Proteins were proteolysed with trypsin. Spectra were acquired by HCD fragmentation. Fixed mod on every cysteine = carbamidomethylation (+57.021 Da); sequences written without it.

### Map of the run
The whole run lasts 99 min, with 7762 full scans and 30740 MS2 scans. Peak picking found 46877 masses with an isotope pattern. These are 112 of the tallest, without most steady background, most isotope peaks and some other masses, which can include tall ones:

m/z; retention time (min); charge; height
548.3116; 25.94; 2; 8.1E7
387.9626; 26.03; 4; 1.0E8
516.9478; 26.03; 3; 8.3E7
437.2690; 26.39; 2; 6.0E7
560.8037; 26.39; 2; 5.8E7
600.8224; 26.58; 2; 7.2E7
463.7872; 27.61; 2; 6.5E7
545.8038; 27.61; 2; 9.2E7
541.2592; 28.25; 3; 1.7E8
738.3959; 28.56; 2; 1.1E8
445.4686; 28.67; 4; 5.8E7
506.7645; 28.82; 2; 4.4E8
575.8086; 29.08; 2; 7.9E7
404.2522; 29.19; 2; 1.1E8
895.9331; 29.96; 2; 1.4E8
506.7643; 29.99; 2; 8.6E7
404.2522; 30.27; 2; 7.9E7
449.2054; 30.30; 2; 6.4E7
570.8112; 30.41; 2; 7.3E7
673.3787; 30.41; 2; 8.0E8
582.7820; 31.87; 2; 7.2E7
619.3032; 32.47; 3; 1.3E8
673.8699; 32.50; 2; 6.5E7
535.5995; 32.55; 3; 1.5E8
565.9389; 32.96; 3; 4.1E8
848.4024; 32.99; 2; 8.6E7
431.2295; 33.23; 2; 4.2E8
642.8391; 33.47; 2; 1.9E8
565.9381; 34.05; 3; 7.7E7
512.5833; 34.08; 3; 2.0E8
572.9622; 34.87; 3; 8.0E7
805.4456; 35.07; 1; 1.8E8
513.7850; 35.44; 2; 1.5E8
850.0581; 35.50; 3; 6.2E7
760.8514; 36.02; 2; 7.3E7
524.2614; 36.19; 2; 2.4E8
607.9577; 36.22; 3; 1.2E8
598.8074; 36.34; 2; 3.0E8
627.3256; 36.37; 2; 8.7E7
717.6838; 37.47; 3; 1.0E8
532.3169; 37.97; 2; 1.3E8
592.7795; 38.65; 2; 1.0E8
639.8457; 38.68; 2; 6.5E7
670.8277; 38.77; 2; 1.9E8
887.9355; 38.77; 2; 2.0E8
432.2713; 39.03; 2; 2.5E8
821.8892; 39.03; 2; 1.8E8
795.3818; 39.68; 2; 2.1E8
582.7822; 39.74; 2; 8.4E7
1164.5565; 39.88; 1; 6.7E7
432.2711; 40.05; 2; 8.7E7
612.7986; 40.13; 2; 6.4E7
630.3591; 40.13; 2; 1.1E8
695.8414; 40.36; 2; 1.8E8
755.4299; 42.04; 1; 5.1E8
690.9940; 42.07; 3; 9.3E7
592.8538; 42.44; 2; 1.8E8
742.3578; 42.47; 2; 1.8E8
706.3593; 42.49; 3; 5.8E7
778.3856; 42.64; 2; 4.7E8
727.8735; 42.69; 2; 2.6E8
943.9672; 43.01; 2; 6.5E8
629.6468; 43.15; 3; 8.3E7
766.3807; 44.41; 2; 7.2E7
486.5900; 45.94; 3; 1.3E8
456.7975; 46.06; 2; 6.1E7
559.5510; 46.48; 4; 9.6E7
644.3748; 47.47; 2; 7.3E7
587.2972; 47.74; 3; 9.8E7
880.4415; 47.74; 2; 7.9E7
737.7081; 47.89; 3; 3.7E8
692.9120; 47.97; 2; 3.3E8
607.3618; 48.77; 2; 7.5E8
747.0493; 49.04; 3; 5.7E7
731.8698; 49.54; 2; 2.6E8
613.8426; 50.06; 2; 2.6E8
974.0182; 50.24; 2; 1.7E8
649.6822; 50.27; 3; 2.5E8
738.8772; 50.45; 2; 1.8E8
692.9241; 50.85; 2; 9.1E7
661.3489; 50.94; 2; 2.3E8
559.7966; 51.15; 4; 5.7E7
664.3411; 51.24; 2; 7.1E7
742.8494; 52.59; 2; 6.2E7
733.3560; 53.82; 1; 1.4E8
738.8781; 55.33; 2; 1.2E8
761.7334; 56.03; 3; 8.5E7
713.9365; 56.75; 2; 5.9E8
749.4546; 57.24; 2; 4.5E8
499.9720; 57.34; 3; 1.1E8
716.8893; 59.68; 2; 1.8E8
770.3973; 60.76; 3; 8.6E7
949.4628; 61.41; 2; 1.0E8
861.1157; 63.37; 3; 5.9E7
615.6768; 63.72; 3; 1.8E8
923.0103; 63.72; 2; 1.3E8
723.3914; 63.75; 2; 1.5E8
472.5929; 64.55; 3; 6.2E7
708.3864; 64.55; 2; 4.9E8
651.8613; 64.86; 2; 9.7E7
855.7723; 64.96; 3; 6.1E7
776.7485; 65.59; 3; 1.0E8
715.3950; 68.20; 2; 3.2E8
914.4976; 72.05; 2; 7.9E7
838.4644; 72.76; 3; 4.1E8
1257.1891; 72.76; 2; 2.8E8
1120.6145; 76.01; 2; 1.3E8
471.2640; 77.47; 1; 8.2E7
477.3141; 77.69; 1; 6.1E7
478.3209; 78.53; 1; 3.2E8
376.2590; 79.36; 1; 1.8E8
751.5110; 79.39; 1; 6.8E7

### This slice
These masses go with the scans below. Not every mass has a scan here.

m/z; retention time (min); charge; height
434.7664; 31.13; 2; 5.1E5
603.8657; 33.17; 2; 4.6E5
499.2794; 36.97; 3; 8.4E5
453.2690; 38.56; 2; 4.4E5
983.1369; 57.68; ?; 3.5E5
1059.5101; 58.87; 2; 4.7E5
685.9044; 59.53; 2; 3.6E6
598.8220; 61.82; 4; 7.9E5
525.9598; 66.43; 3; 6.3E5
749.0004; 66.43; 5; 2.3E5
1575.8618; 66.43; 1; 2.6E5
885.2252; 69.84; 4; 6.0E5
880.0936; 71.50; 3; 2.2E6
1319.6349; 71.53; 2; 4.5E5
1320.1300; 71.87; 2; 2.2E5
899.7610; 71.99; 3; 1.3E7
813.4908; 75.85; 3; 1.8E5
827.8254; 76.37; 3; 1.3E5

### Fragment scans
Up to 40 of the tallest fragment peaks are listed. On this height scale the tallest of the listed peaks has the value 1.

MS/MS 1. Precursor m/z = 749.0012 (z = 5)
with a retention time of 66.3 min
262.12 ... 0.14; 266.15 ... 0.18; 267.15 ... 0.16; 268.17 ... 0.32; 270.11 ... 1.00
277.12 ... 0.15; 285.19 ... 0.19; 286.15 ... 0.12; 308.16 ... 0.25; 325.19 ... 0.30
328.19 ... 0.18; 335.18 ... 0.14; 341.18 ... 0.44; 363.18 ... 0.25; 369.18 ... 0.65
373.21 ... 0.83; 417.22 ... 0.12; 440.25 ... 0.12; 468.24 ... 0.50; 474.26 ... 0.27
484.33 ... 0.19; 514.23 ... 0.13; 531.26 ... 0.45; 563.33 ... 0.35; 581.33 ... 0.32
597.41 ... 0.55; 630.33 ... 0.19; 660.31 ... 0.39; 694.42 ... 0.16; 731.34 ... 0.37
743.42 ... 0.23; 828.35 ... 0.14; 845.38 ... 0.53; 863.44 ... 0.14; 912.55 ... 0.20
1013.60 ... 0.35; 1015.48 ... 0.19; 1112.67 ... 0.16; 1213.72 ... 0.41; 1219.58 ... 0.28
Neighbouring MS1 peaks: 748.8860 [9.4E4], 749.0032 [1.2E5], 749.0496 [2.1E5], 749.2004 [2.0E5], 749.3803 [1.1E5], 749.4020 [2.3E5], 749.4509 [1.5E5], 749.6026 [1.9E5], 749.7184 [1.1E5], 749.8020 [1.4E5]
Assigned peaks: 262.12 -> internal GFG | 268.17 -> internal PVA | 270.11 -> internal PGD | 286.15 -> y2-NH3 | 363.18 -> internal PAGH | 369.18 -> internal PGDV | 417.22 -> y3 | 468.24 -> internal PGDVV | 514.23 -> y4-NH3 | 531.26 -> y4 | 581.33 -> internal PGDVVI | 660.31 -> y5 | 731.34 -> y6 | 828.35 -> y7-NH3 | 845.38 -> y7 | 1219.58 -> y11
Rank 1: LSPGDVVIIPAGHPVAISASSNLNLVGFGINAENNQR 0.60; alternatively anything else 0.40

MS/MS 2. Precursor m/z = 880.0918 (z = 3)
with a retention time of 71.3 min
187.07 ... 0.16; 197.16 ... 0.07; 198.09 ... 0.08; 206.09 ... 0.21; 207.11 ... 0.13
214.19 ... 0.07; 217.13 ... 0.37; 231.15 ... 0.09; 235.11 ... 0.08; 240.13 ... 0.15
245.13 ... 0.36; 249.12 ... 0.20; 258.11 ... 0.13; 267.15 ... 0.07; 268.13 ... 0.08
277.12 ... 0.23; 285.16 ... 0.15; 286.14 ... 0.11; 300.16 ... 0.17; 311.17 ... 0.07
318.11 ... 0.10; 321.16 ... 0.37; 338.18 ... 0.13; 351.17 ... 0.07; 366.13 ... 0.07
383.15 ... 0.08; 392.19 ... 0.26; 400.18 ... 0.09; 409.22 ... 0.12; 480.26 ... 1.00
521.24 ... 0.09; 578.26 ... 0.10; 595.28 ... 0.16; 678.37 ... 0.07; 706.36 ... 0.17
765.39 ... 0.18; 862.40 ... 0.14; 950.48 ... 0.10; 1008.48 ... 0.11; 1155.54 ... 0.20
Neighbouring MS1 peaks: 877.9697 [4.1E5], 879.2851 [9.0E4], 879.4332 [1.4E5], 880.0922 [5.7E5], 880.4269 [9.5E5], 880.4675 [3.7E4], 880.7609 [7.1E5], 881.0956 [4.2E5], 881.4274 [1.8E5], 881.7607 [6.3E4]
Assigned peaks: 187.07 -> internal AD | 207.11 -> internal AY-CO | 214.19 -> a2 | 217.13 -> internal FP-CO | 235.11 -> internal AY | 245.13 -> internal FP | 249.12 -> internal FE-CO | 258.11 -> internal DAA | 277.12 -> internal FE | 285.16 -> internal NGI | 286.14 -> internal GID | 300.16 -> internal IAD | 318.11 -> internal ADM | 321.16 -> y2-NH3 | 338.18 -> y2 | 392.19 -> y3-NH3 | 400.18 -> internal NGID | 409.22 -> y3 | 480.26 -> y4 | 521.24 -> internal PFFE | 578.26 -> y5-NH3 | 595.28 -> y5 | 678.37 -> a6 | 706.36 -> b6 | 765.39 -> y7 | 862.40 -> y8-NH3 | 950.48 -> b8 | 1008.48 -> y9 | 1155.54 -> y10
Rank 1: KIADMFPFFEGTVFENGIDAAYR 0.90

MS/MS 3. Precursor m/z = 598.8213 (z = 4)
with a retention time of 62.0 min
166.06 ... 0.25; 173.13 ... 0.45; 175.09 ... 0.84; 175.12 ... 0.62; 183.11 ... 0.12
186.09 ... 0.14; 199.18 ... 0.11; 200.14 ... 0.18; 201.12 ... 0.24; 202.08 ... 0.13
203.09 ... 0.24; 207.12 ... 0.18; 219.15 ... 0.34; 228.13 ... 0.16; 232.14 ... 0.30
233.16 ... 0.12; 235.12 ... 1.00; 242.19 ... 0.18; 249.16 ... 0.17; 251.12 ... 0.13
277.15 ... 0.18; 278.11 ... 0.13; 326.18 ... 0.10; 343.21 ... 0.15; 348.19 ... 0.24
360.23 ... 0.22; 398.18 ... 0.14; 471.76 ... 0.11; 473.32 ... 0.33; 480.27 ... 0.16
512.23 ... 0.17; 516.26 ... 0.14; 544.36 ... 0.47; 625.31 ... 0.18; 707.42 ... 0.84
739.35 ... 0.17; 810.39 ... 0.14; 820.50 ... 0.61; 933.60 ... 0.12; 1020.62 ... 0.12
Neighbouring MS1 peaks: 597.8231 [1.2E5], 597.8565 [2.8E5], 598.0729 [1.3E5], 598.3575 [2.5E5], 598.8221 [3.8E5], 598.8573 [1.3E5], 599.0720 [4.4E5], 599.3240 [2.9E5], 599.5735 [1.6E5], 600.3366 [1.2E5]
Assigned peaks: 173.13 -> internal SI-CO | 175.09 -> a2 | 175.12 -> y1 | 183.11 -> internal SI-H2O | 186.09 -> internal NA | 200.14 -> internal NL-CO | 201.12 -> internal SI | 202.08 -> internal NS | 203.09 -> b2 | 207.12 -> internal PH-CO | 228.13 -> internal NL | 232.14 -> y2 | 235.12 -> internal PH | 242.19 -> internal LK | 249.16 -> internal IY-CO | 277.15 -> internal IY | 278.11 -> internal YN | 343.21 -> y3-NH3 | 348.19 -> internal IYA | 360.23 -> y3 | 398.18 -> internal PHY | 473.32 -> y4 | 512.23 -> internal PHYN | 544.36 -> y5 | 625.31 -> internal PHYNL | 707.42 -> y6 | 739.35 -> internal PHYNLN | 820.50 -> y7 | 1020.62 -> y9
Rank 1: AMFVPHYNLNANSIIYALKGR 0.50; alternatively AMFVPHYNLNANSILYALKGR 0.50
These differ only by I and L, which have the same mass.

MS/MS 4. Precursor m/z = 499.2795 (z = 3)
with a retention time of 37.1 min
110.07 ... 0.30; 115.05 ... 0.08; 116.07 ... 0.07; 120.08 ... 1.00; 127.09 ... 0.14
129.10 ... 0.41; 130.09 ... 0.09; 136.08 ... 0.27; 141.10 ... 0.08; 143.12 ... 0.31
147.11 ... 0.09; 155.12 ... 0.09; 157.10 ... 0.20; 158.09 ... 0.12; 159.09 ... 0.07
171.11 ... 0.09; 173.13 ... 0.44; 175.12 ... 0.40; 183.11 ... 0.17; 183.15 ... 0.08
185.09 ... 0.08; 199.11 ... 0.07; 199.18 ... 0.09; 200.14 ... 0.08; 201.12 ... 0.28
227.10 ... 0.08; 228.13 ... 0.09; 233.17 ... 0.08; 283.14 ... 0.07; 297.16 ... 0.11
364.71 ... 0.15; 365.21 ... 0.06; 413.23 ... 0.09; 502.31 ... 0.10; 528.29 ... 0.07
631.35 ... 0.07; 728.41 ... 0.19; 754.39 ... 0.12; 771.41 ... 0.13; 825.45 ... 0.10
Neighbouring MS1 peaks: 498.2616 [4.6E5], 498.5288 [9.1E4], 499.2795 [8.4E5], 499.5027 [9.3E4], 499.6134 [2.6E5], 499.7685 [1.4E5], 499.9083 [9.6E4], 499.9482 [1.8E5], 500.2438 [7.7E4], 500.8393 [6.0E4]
Assigned peaks: none
Rank 1: unassigned

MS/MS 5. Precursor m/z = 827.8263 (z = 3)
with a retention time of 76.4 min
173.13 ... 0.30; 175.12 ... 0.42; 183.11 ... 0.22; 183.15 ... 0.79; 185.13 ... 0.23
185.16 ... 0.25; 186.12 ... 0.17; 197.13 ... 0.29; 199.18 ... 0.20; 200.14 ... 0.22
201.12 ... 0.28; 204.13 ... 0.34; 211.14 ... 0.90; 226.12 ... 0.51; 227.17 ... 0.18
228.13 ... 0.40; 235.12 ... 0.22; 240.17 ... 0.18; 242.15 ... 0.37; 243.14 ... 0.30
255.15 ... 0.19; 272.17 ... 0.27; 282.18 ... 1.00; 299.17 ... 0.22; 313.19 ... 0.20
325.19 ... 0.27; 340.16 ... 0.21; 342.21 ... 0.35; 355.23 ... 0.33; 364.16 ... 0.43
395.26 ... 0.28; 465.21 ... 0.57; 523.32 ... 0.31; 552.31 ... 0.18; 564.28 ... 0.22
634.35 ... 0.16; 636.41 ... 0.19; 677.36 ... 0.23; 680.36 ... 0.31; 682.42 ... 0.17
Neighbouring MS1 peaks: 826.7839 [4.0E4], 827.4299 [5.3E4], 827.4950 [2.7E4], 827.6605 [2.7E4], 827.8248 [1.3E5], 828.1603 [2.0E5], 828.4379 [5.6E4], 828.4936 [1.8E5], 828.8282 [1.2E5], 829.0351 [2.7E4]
Assigned peaks: 186.12 -> y2-H2O | 204.13 -> y2 | 226.12 -> b2-NH3 | 243.14 -> b2 | 282.18 -> internal PLA | 313.19 -> internal ALQ | 325.19 -> b3-NH3 | 342.21 -> b3 | 355.23 -> internal LQL | 364.16 -> y3 | 395.26 -> internal LPLA | 465.21 -> y4 | 523.32 -> internal PLALQ | 552.31 -> b5-NH3 | 564.28 -> y5 | 636.41 -> internal PLALQL | 677.36 -> y6 | 682.42 -> b6
Rank 1: AK[Carbamyl]VLNLNIFLPLALQLLVTCGK 0.35; alternatively anything else 0.65

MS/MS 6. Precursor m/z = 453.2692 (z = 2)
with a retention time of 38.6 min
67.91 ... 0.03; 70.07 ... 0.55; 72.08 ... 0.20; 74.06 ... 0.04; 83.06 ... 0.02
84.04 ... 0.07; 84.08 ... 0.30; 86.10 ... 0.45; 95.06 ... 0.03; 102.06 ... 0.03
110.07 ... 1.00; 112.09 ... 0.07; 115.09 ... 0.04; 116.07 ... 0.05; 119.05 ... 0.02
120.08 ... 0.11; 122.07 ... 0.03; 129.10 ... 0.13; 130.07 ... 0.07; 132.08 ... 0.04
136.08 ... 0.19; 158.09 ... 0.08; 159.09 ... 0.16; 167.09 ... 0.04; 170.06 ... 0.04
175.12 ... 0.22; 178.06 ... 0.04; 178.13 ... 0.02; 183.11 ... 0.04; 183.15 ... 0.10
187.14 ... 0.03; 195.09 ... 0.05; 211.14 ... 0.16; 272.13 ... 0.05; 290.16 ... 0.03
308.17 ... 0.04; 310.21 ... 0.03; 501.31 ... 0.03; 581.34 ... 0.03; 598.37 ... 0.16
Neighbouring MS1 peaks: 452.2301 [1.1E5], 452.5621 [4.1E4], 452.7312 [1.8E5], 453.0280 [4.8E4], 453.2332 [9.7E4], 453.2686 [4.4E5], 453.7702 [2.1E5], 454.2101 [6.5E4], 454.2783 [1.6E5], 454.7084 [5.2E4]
Assigned peaks: 70.07 -> P immonium | 72.08 -> V immonium | 86.10 -> L/I immonium | 110.07 -> H immonium | 112.09 -> R-NH3 immonium | 158.09 -> y1-NH3 | 167.09 -> internal GH-CO | 175.12 -> y1 | 183.15 -> internal PL-CO | 195.09 -> internal GH | 211.14 -> internal PL | 272.13 -> y2-NH3 | 290.16 -> b3-H2O | 308.17 -> b3 | 310.21 -> internal PLV | 501.31 -> y4 | 581.34 -> y5-NH3 | 598.37 -> y5
Rank 1: LGHPLVNR 0.45; alternatively anything else 0.55

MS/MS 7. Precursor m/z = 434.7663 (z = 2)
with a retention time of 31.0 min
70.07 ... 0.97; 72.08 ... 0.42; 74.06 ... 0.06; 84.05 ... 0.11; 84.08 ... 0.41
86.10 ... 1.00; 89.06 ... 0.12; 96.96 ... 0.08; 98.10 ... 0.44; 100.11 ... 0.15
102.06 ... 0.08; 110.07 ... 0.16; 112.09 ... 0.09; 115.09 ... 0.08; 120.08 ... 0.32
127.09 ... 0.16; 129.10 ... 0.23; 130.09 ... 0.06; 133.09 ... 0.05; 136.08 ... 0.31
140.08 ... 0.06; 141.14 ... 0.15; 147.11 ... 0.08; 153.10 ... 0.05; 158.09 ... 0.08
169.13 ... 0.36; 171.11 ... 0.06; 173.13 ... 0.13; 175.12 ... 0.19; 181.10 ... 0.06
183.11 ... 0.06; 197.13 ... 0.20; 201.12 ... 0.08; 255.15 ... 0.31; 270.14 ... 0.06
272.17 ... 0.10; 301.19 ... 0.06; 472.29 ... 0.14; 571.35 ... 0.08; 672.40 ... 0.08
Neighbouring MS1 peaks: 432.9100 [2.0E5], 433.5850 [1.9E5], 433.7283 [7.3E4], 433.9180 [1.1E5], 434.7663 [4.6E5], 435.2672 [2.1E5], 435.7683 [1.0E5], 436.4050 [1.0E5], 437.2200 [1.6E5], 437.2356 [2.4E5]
Assigned peaks: none
Rank 1: not identified

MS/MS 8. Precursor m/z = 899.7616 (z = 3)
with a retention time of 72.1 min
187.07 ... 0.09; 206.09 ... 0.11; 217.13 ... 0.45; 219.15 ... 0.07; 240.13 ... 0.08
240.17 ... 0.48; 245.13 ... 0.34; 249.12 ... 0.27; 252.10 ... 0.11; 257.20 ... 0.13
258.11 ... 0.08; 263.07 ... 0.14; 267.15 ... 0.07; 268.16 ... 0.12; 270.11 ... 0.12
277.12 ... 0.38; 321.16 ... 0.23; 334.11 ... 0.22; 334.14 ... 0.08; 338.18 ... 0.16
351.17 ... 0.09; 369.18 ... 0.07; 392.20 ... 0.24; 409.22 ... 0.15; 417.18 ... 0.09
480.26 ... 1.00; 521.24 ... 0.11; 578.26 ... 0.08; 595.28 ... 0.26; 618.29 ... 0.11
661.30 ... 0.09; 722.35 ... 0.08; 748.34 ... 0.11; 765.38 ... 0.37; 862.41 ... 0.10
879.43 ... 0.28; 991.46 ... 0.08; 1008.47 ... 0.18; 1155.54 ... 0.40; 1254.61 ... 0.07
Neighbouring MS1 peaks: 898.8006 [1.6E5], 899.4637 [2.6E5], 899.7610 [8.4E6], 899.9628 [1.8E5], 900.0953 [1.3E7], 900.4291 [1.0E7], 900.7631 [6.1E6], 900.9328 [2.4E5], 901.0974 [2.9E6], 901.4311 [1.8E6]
Against scan 2, the neutral mass is about 59.01 Da heavier. Recurring here: that scan's y2, y3, y4, y5, y9 and y10.
Assigned peaks: 187.07 -> internal AD | 217.13 -> internal FP-CO | 245.13 -> internal FP | 249.12 -> internal FE-CO | 257.20 -> a2 | 258.11 -> internal DAA | 263.07 -> internal DM[Oxidation] | 268.16 -> b2-NH3 | 277.12 -> internal FE | 321.16 -> y2-NH3 | 334.11 -> internal ADM[Oxidation] | 334.14 -> internal FEG | 338.18 -> y2 | 392.20 -> y3-NH3 | 409.22 -> y3 | 480.26 -> y4 | 521.24 -> internal PFFE | 578.26 -> y5-NH3 | 595.28 -> y5 | 618.29 -> b5 | 748.34 -> b6-NH3 | 862.41 -> b7 | 879.43 -> y8 | 1008.47 -> y9 | 1155.54 -> y10 | 1254.61 -> y11
Rank 1: K[Carbamyl]IADM[Oxidation]FPFFEGTVFENGIDAAYR 0.55; alternatively [Carbamyl]-KIADM[Oxidation]FPFFEGTVFENGIDAAYR 0.35; alternatively anything else 0.10
The peaks do not settle the modification site.

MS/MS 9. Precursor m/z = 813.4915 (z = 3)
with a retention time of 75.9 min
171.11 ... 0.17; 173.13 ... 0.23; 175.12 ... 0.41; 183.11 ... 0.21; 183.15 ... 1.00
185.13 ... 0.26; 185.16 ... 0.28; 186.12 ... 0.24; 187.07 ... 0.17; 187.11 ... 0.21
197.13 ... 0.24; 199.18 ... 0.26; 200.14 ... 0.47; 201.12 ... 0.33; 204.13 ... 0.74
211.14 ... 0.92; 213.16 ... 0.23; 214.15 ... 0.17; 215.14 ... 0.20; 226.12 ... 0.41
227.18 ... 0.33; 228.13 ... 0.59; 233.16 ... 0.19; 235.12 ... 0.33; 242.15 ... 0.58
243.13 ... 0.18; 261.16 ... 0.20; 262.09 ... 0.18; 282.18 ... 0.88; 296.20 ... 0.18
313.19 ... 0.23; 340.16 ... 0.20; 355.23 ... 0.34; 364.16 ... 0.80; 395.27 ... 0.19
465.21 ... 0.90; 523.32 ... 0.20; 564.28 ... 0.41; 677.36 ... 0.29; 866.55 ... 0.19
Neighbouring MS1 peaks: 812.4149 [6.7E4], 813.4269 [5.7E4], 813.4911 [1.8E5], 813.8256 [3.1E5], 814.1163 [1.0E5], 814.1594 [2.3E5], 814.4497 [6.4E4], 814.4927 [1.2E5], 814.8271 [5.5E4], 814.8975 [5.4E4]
Assigned peaks: 183.11 -> b2-NH3 | 186.12 -> y2-H2O | 187.11 -> y2-NH3 | 200.14 -> b2 | 204.13 -> y2 | 282.18 -> b3-NH3 | 313.19 -> internal ALQ | 355.23 -> internal LQL | 364.16 -> y3 | 395.27 -> b4-NH3 | 465.21 -> y4 | 523.32 -> internal PLALQ | 564.28 -> y5 | 677.36 -> y6 | 866.55 -> b8
Rank 1: AKVLNLNIFLPLALQLLVTCGK 0.90

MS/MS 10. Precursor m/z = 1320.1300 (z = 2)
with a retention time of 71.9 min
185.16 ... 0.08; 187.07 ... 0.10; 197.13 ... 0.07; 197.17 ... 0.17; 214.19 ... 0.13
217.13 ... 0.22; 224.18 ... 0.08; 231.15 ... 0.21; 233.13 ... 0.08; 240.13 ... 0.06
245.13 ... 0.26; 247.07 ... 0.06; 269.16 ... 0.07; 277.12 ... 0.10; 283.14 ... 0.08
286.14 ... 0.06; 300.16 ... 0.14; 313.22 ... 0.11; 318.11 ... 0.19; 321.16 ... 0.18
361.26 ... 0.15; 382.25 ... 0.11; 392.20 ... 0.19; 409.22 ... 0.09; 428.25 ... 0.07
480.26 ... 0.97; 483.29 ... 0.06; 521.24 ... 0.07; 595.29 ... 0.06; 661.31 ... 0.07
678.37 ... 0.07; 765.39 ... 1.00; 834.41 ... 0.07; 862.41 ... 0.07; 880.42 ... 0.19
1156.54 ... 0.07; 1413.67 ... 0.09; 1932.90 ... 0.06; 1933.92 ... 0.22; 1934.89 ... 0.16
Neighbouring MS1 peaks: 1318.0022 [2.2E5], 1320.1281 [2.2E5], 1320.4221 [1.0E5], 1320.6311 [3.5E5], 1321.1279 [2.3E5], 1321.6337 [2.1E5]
Relative to scan 2, the neutral mass is about 0.99 Da heavier. Recurring here: that scan's y3, y4, y5 and y7. Shifted by that mass: that scan's y10 to 1156.54.
Assigned peaks: 187.07 -> internal AD | 214.19 -> a2 | 217.13 -> internal FP-CO | 224.18 -> b2-H2O | 245.13 -> internal FP | 247.07 -> internal DM | 277.12 -> internal FE | 286.14 -> internal N[Deamidated]GI | 300.16 -> internal IAD | 313.22 -> b3 | 318.11 -> internal ADM | 321.16 -> y2-NH3 | 392.20 -> y3-NH3 | 409.22 -> y3 | 428.25 -> b4 | 480.26 -> y4 | 521.24 -> internal PFFE | 595.29 -> y5 | 765.39 -> y7 | 862.41 -> y8-H2O | 880.42 -> y8 | 1156.54 -> y10 | 1413.67 -> y13 | 1933.92 -> y17
Rank 1: KIADMFPFFEGTVFEN[Deamidated]GIDAAYR 0.90

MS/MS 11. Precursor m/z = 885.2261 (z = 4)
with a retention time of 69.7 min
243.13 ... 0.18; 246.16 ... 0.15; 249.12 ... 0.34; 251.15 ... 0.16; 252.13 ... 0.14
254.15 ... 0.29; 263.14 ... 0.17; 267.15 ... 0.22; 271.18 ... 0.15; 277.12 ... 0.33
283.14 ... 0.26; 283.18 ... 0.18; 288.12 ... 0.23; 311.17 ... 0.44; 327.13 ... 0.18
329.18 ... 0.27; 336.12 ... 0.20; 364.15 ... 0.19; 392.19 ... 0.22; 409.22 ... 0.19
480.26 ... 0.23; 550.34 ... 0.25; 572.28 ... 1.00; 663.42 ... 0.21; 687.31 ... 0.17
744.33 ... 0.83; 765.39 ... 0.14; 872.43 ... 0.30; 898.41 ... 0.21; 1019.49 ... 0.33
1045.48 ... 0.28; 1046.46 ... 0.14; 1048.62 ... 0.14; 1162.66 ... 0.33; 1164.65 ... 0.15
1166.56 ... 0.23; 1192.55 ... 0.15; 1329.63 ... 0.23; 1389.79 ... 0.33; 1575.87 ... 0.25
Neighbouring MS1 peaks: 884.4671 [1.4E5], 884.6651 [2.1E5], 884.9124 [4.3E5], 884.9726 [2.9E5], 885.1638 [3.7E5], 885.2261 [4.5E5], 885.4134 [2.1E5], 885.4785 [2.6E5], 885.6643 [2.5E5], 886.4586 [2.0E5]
Assigned peaks: 254.15 -> b3-H2O | 271.18 -> y2-NH3 | 550.34 -> y4 | 663.42 -> y5 | 1048.62 -> y9 | 1162.66 -> y10 | 1389.79 -> y12 | 1575.87 -> y13
Rank 1: LSAEYVLLYRN[Deamidated]GIYAPHWNINANSLLYVIR picked at isotope +1 0.40; alternatively LSAEYVLLYRNGIYAPHWNINANSLLYVIR picked at isotope +2 0.20; alternatively anything else 0.40
The 1 Da shift has two readings: isotope or deamidation.

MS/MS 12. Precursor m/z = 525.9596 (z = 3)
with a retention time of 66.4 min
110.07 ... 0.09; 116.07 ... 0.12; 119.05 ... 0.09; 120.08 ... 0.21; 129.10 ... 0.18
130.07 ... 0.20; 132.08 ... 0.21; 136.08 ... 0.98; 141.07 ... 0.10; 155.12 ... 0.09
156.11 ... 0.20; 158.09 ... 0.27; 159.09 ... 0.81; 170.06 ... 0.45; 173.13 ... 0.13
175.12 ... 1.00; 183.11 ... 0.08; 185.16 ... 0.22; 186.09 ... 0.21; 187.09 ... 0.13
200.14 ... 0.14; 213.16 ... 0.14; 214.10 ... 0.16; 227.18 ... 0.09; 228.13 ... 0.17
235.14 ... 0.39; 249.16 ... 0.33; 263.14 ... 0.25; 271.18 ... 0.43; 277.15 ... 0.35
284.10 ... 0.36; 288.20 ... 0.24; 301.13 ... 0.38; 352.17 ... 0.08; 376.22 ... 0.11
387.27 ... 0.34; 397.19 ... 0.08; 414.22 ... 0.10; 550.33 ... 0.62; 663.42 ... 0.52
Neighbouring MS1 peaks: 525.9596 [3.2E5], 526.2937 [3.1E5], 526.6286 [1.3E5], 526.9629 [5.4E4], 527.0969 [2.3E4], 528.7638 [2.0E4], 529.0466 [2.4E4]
Assigned peaks: 136.08 -> Y immonium | 158.09 -> y1-NH3 | 159.09 -> W immonium | 175.12 -> y1 | 185.16 -> internal VI-CO | 186.09 -> internal NA | 200.14 -> internal NI-CO | 213.16 -> internal VI | 227.18 -> internal LL | 228.13 -> internal NI | 235.14 -> internal YV-CO | 249.16 -> internal LY-CO | 263.14 -> internal YV | 271.18 -> y2-NH3 | 277.15 -> internal LY | 284.10 -> b2-NH3 | 288.20 -> y2 | 301.13 -> b2 | 376.22 -> internal LYV | 387.27 -> y3 | 414.22 -> b3 | 550.33 -> y4 | 663.42 -> y5
Rank 1: WNINANSLLYVIR 0.99

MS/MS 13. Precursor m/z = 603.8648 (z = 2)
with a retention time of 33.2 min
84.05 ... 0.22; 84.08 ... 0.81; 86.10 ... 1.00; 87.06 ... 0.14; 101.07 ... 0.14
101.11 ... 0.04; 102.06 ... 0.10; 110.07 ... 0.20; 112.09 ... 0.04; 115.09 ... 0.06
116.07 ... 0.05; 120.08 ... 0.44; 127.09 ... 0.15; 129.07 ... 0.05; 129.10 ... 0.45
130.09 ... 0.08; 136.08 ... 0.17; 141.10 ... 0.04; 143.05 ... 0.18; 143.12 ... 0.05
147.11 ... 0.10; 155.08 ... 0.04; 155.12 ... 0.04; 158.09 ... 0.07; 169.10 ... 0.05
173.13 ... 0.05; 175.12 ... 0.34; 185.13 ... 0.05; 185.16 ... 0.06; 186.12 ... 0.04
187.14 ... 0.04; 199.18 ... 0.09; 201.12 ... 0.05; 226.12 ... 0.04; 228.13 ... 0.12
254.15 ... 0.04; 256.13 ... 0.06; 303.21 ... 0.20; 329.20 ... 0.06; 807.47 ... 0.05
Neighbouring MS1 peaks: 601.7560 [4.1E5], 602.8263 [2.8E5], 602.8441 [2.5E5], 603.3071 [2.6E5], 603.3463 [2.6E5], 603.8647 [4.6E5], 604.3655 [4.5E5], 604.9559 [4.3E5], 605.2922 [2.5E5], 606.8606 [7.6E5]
Assigned peaks: 84.08 -> K-NH3 immonium | 86.10 -> L/I immonium | 101.11 -> a1 | 112.09 -> R-NH3 immonium | 136.08 -> Y immonium | 158.09 -> y1-NH3 | 169.10 -> b2-NH3 | 175.12 -> y1 | 186.12 -> b2 | 807.47 -> y7
Rank 1: KGTIALATYLR 0.90

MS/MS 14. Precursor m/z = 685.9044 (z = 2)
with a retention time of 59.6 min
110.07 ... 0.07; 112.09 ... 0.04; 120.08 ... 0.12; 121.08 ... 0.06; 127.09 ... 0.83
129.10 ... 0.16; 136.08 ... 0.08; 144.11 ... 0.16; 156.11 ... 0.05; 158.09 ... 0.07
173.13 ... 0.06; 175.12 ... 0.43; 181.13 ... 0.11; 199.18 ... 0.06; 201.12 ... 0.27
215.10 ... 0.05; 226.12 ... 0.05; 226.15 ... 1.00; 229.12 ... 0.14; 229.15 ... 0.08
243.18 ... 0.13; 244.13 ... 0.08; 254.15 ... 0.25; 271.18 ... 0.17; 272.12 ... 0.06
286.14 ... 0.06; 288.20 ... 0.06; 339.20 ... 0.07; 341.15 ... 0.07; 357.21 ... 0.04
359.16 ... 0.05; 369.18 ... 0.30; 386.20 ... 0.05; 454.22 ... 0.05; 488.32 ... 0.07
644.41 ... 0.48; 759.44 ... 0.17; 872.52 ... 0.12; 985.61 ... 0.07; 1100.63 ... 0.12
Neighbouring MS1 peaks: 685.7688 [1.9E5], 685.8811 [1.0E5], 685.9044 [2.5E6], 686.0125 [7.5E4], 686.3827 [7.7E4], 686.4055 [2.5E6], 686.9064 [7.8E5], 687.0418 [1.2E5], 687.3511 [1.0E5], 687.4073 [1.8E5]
Assigned peaks: 112.09 -> R-NH3 immonium | 144.11 -> a1 | 158.09 -> y1-NH3 | 173.13 -> internal SI-CO | 175.12 -> y1 | 201.12 -> internal SI | 215.10 -> internal VD | 226.12 -> internal GVS-H2O | 229.12 -> internal DL | 243.18 -> a2 | 244.13 -> internal GVS | 254.15 -> b2-NH3 | 271.18 -> b2 | 272.12 -> internal DGV | 286.14 -> internal LDG | 288.20 -> y2 | 357.21 -> internal GVSI | 359.16 -> internal DGVS | 369.18 -> b3-NH3 | 386.20 -> b3 | 488.32 -> y4 | 644.41 -> y6 | 759.44 -> y7 | 872.52 -> y8 | 985.61 -> y9 | 1100.63 -> y10
Rank 1: K[Carbamyl]VDLLDGVSIIR 0.50; alternatively [Carbamyl]-KVDLLDGVSIIR 0.20; alternatively anything else 0.30
The peaks do not settle the modification site.

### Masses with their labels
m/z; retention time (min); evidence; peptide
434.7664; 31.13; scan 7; unassigned
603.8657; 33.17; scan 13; KGTIALATYLR
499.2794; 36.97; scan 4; unassigned
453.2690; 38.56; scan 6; LGHPLVNR (only a guess)
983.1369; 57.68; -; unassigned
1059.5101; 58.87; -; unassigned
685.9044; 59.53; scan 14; K[Carbamyl]VDLLDGVSIIR (uncertain)
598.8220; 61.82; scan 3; AMFVPHYNLNANSIIYALKGR (I or L uncertain)
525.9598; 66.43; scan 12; WNINANSLLYVIR
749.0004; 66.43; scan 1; LSPGDVVIIPAGHPVAISASSNLNLVGFGINAENNQR (uncertain)
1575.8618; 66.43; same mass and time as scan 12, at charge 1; WNINANSLLYVIR
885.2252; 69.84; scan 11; LSAEYVLLYRN[Deamidated]GIYAPHWNINANSLLYVIR picked at isotope +1 (only a guess)
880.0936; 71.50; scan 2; KIADMFPFFEGTVFENGIDAAYR
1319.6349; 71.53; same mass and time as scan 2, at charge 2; KIADMFPFFEGTVFENGIDAAYR
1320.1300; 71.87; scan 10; KIADMFPFFEGTVFEN[Deamidated]GIDAAYR
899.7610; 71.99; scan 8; K[Carbamyl]IADM[Oxidation]FPFFEGTVFENGIDAAYR (site uncertain)
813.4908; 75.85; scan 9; AKVLNLNIFLPLALQLLVTCGK
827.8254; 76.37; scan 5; AK[Carbamyl]VLNLNIFLPLALQLLVTCGK (only a guess)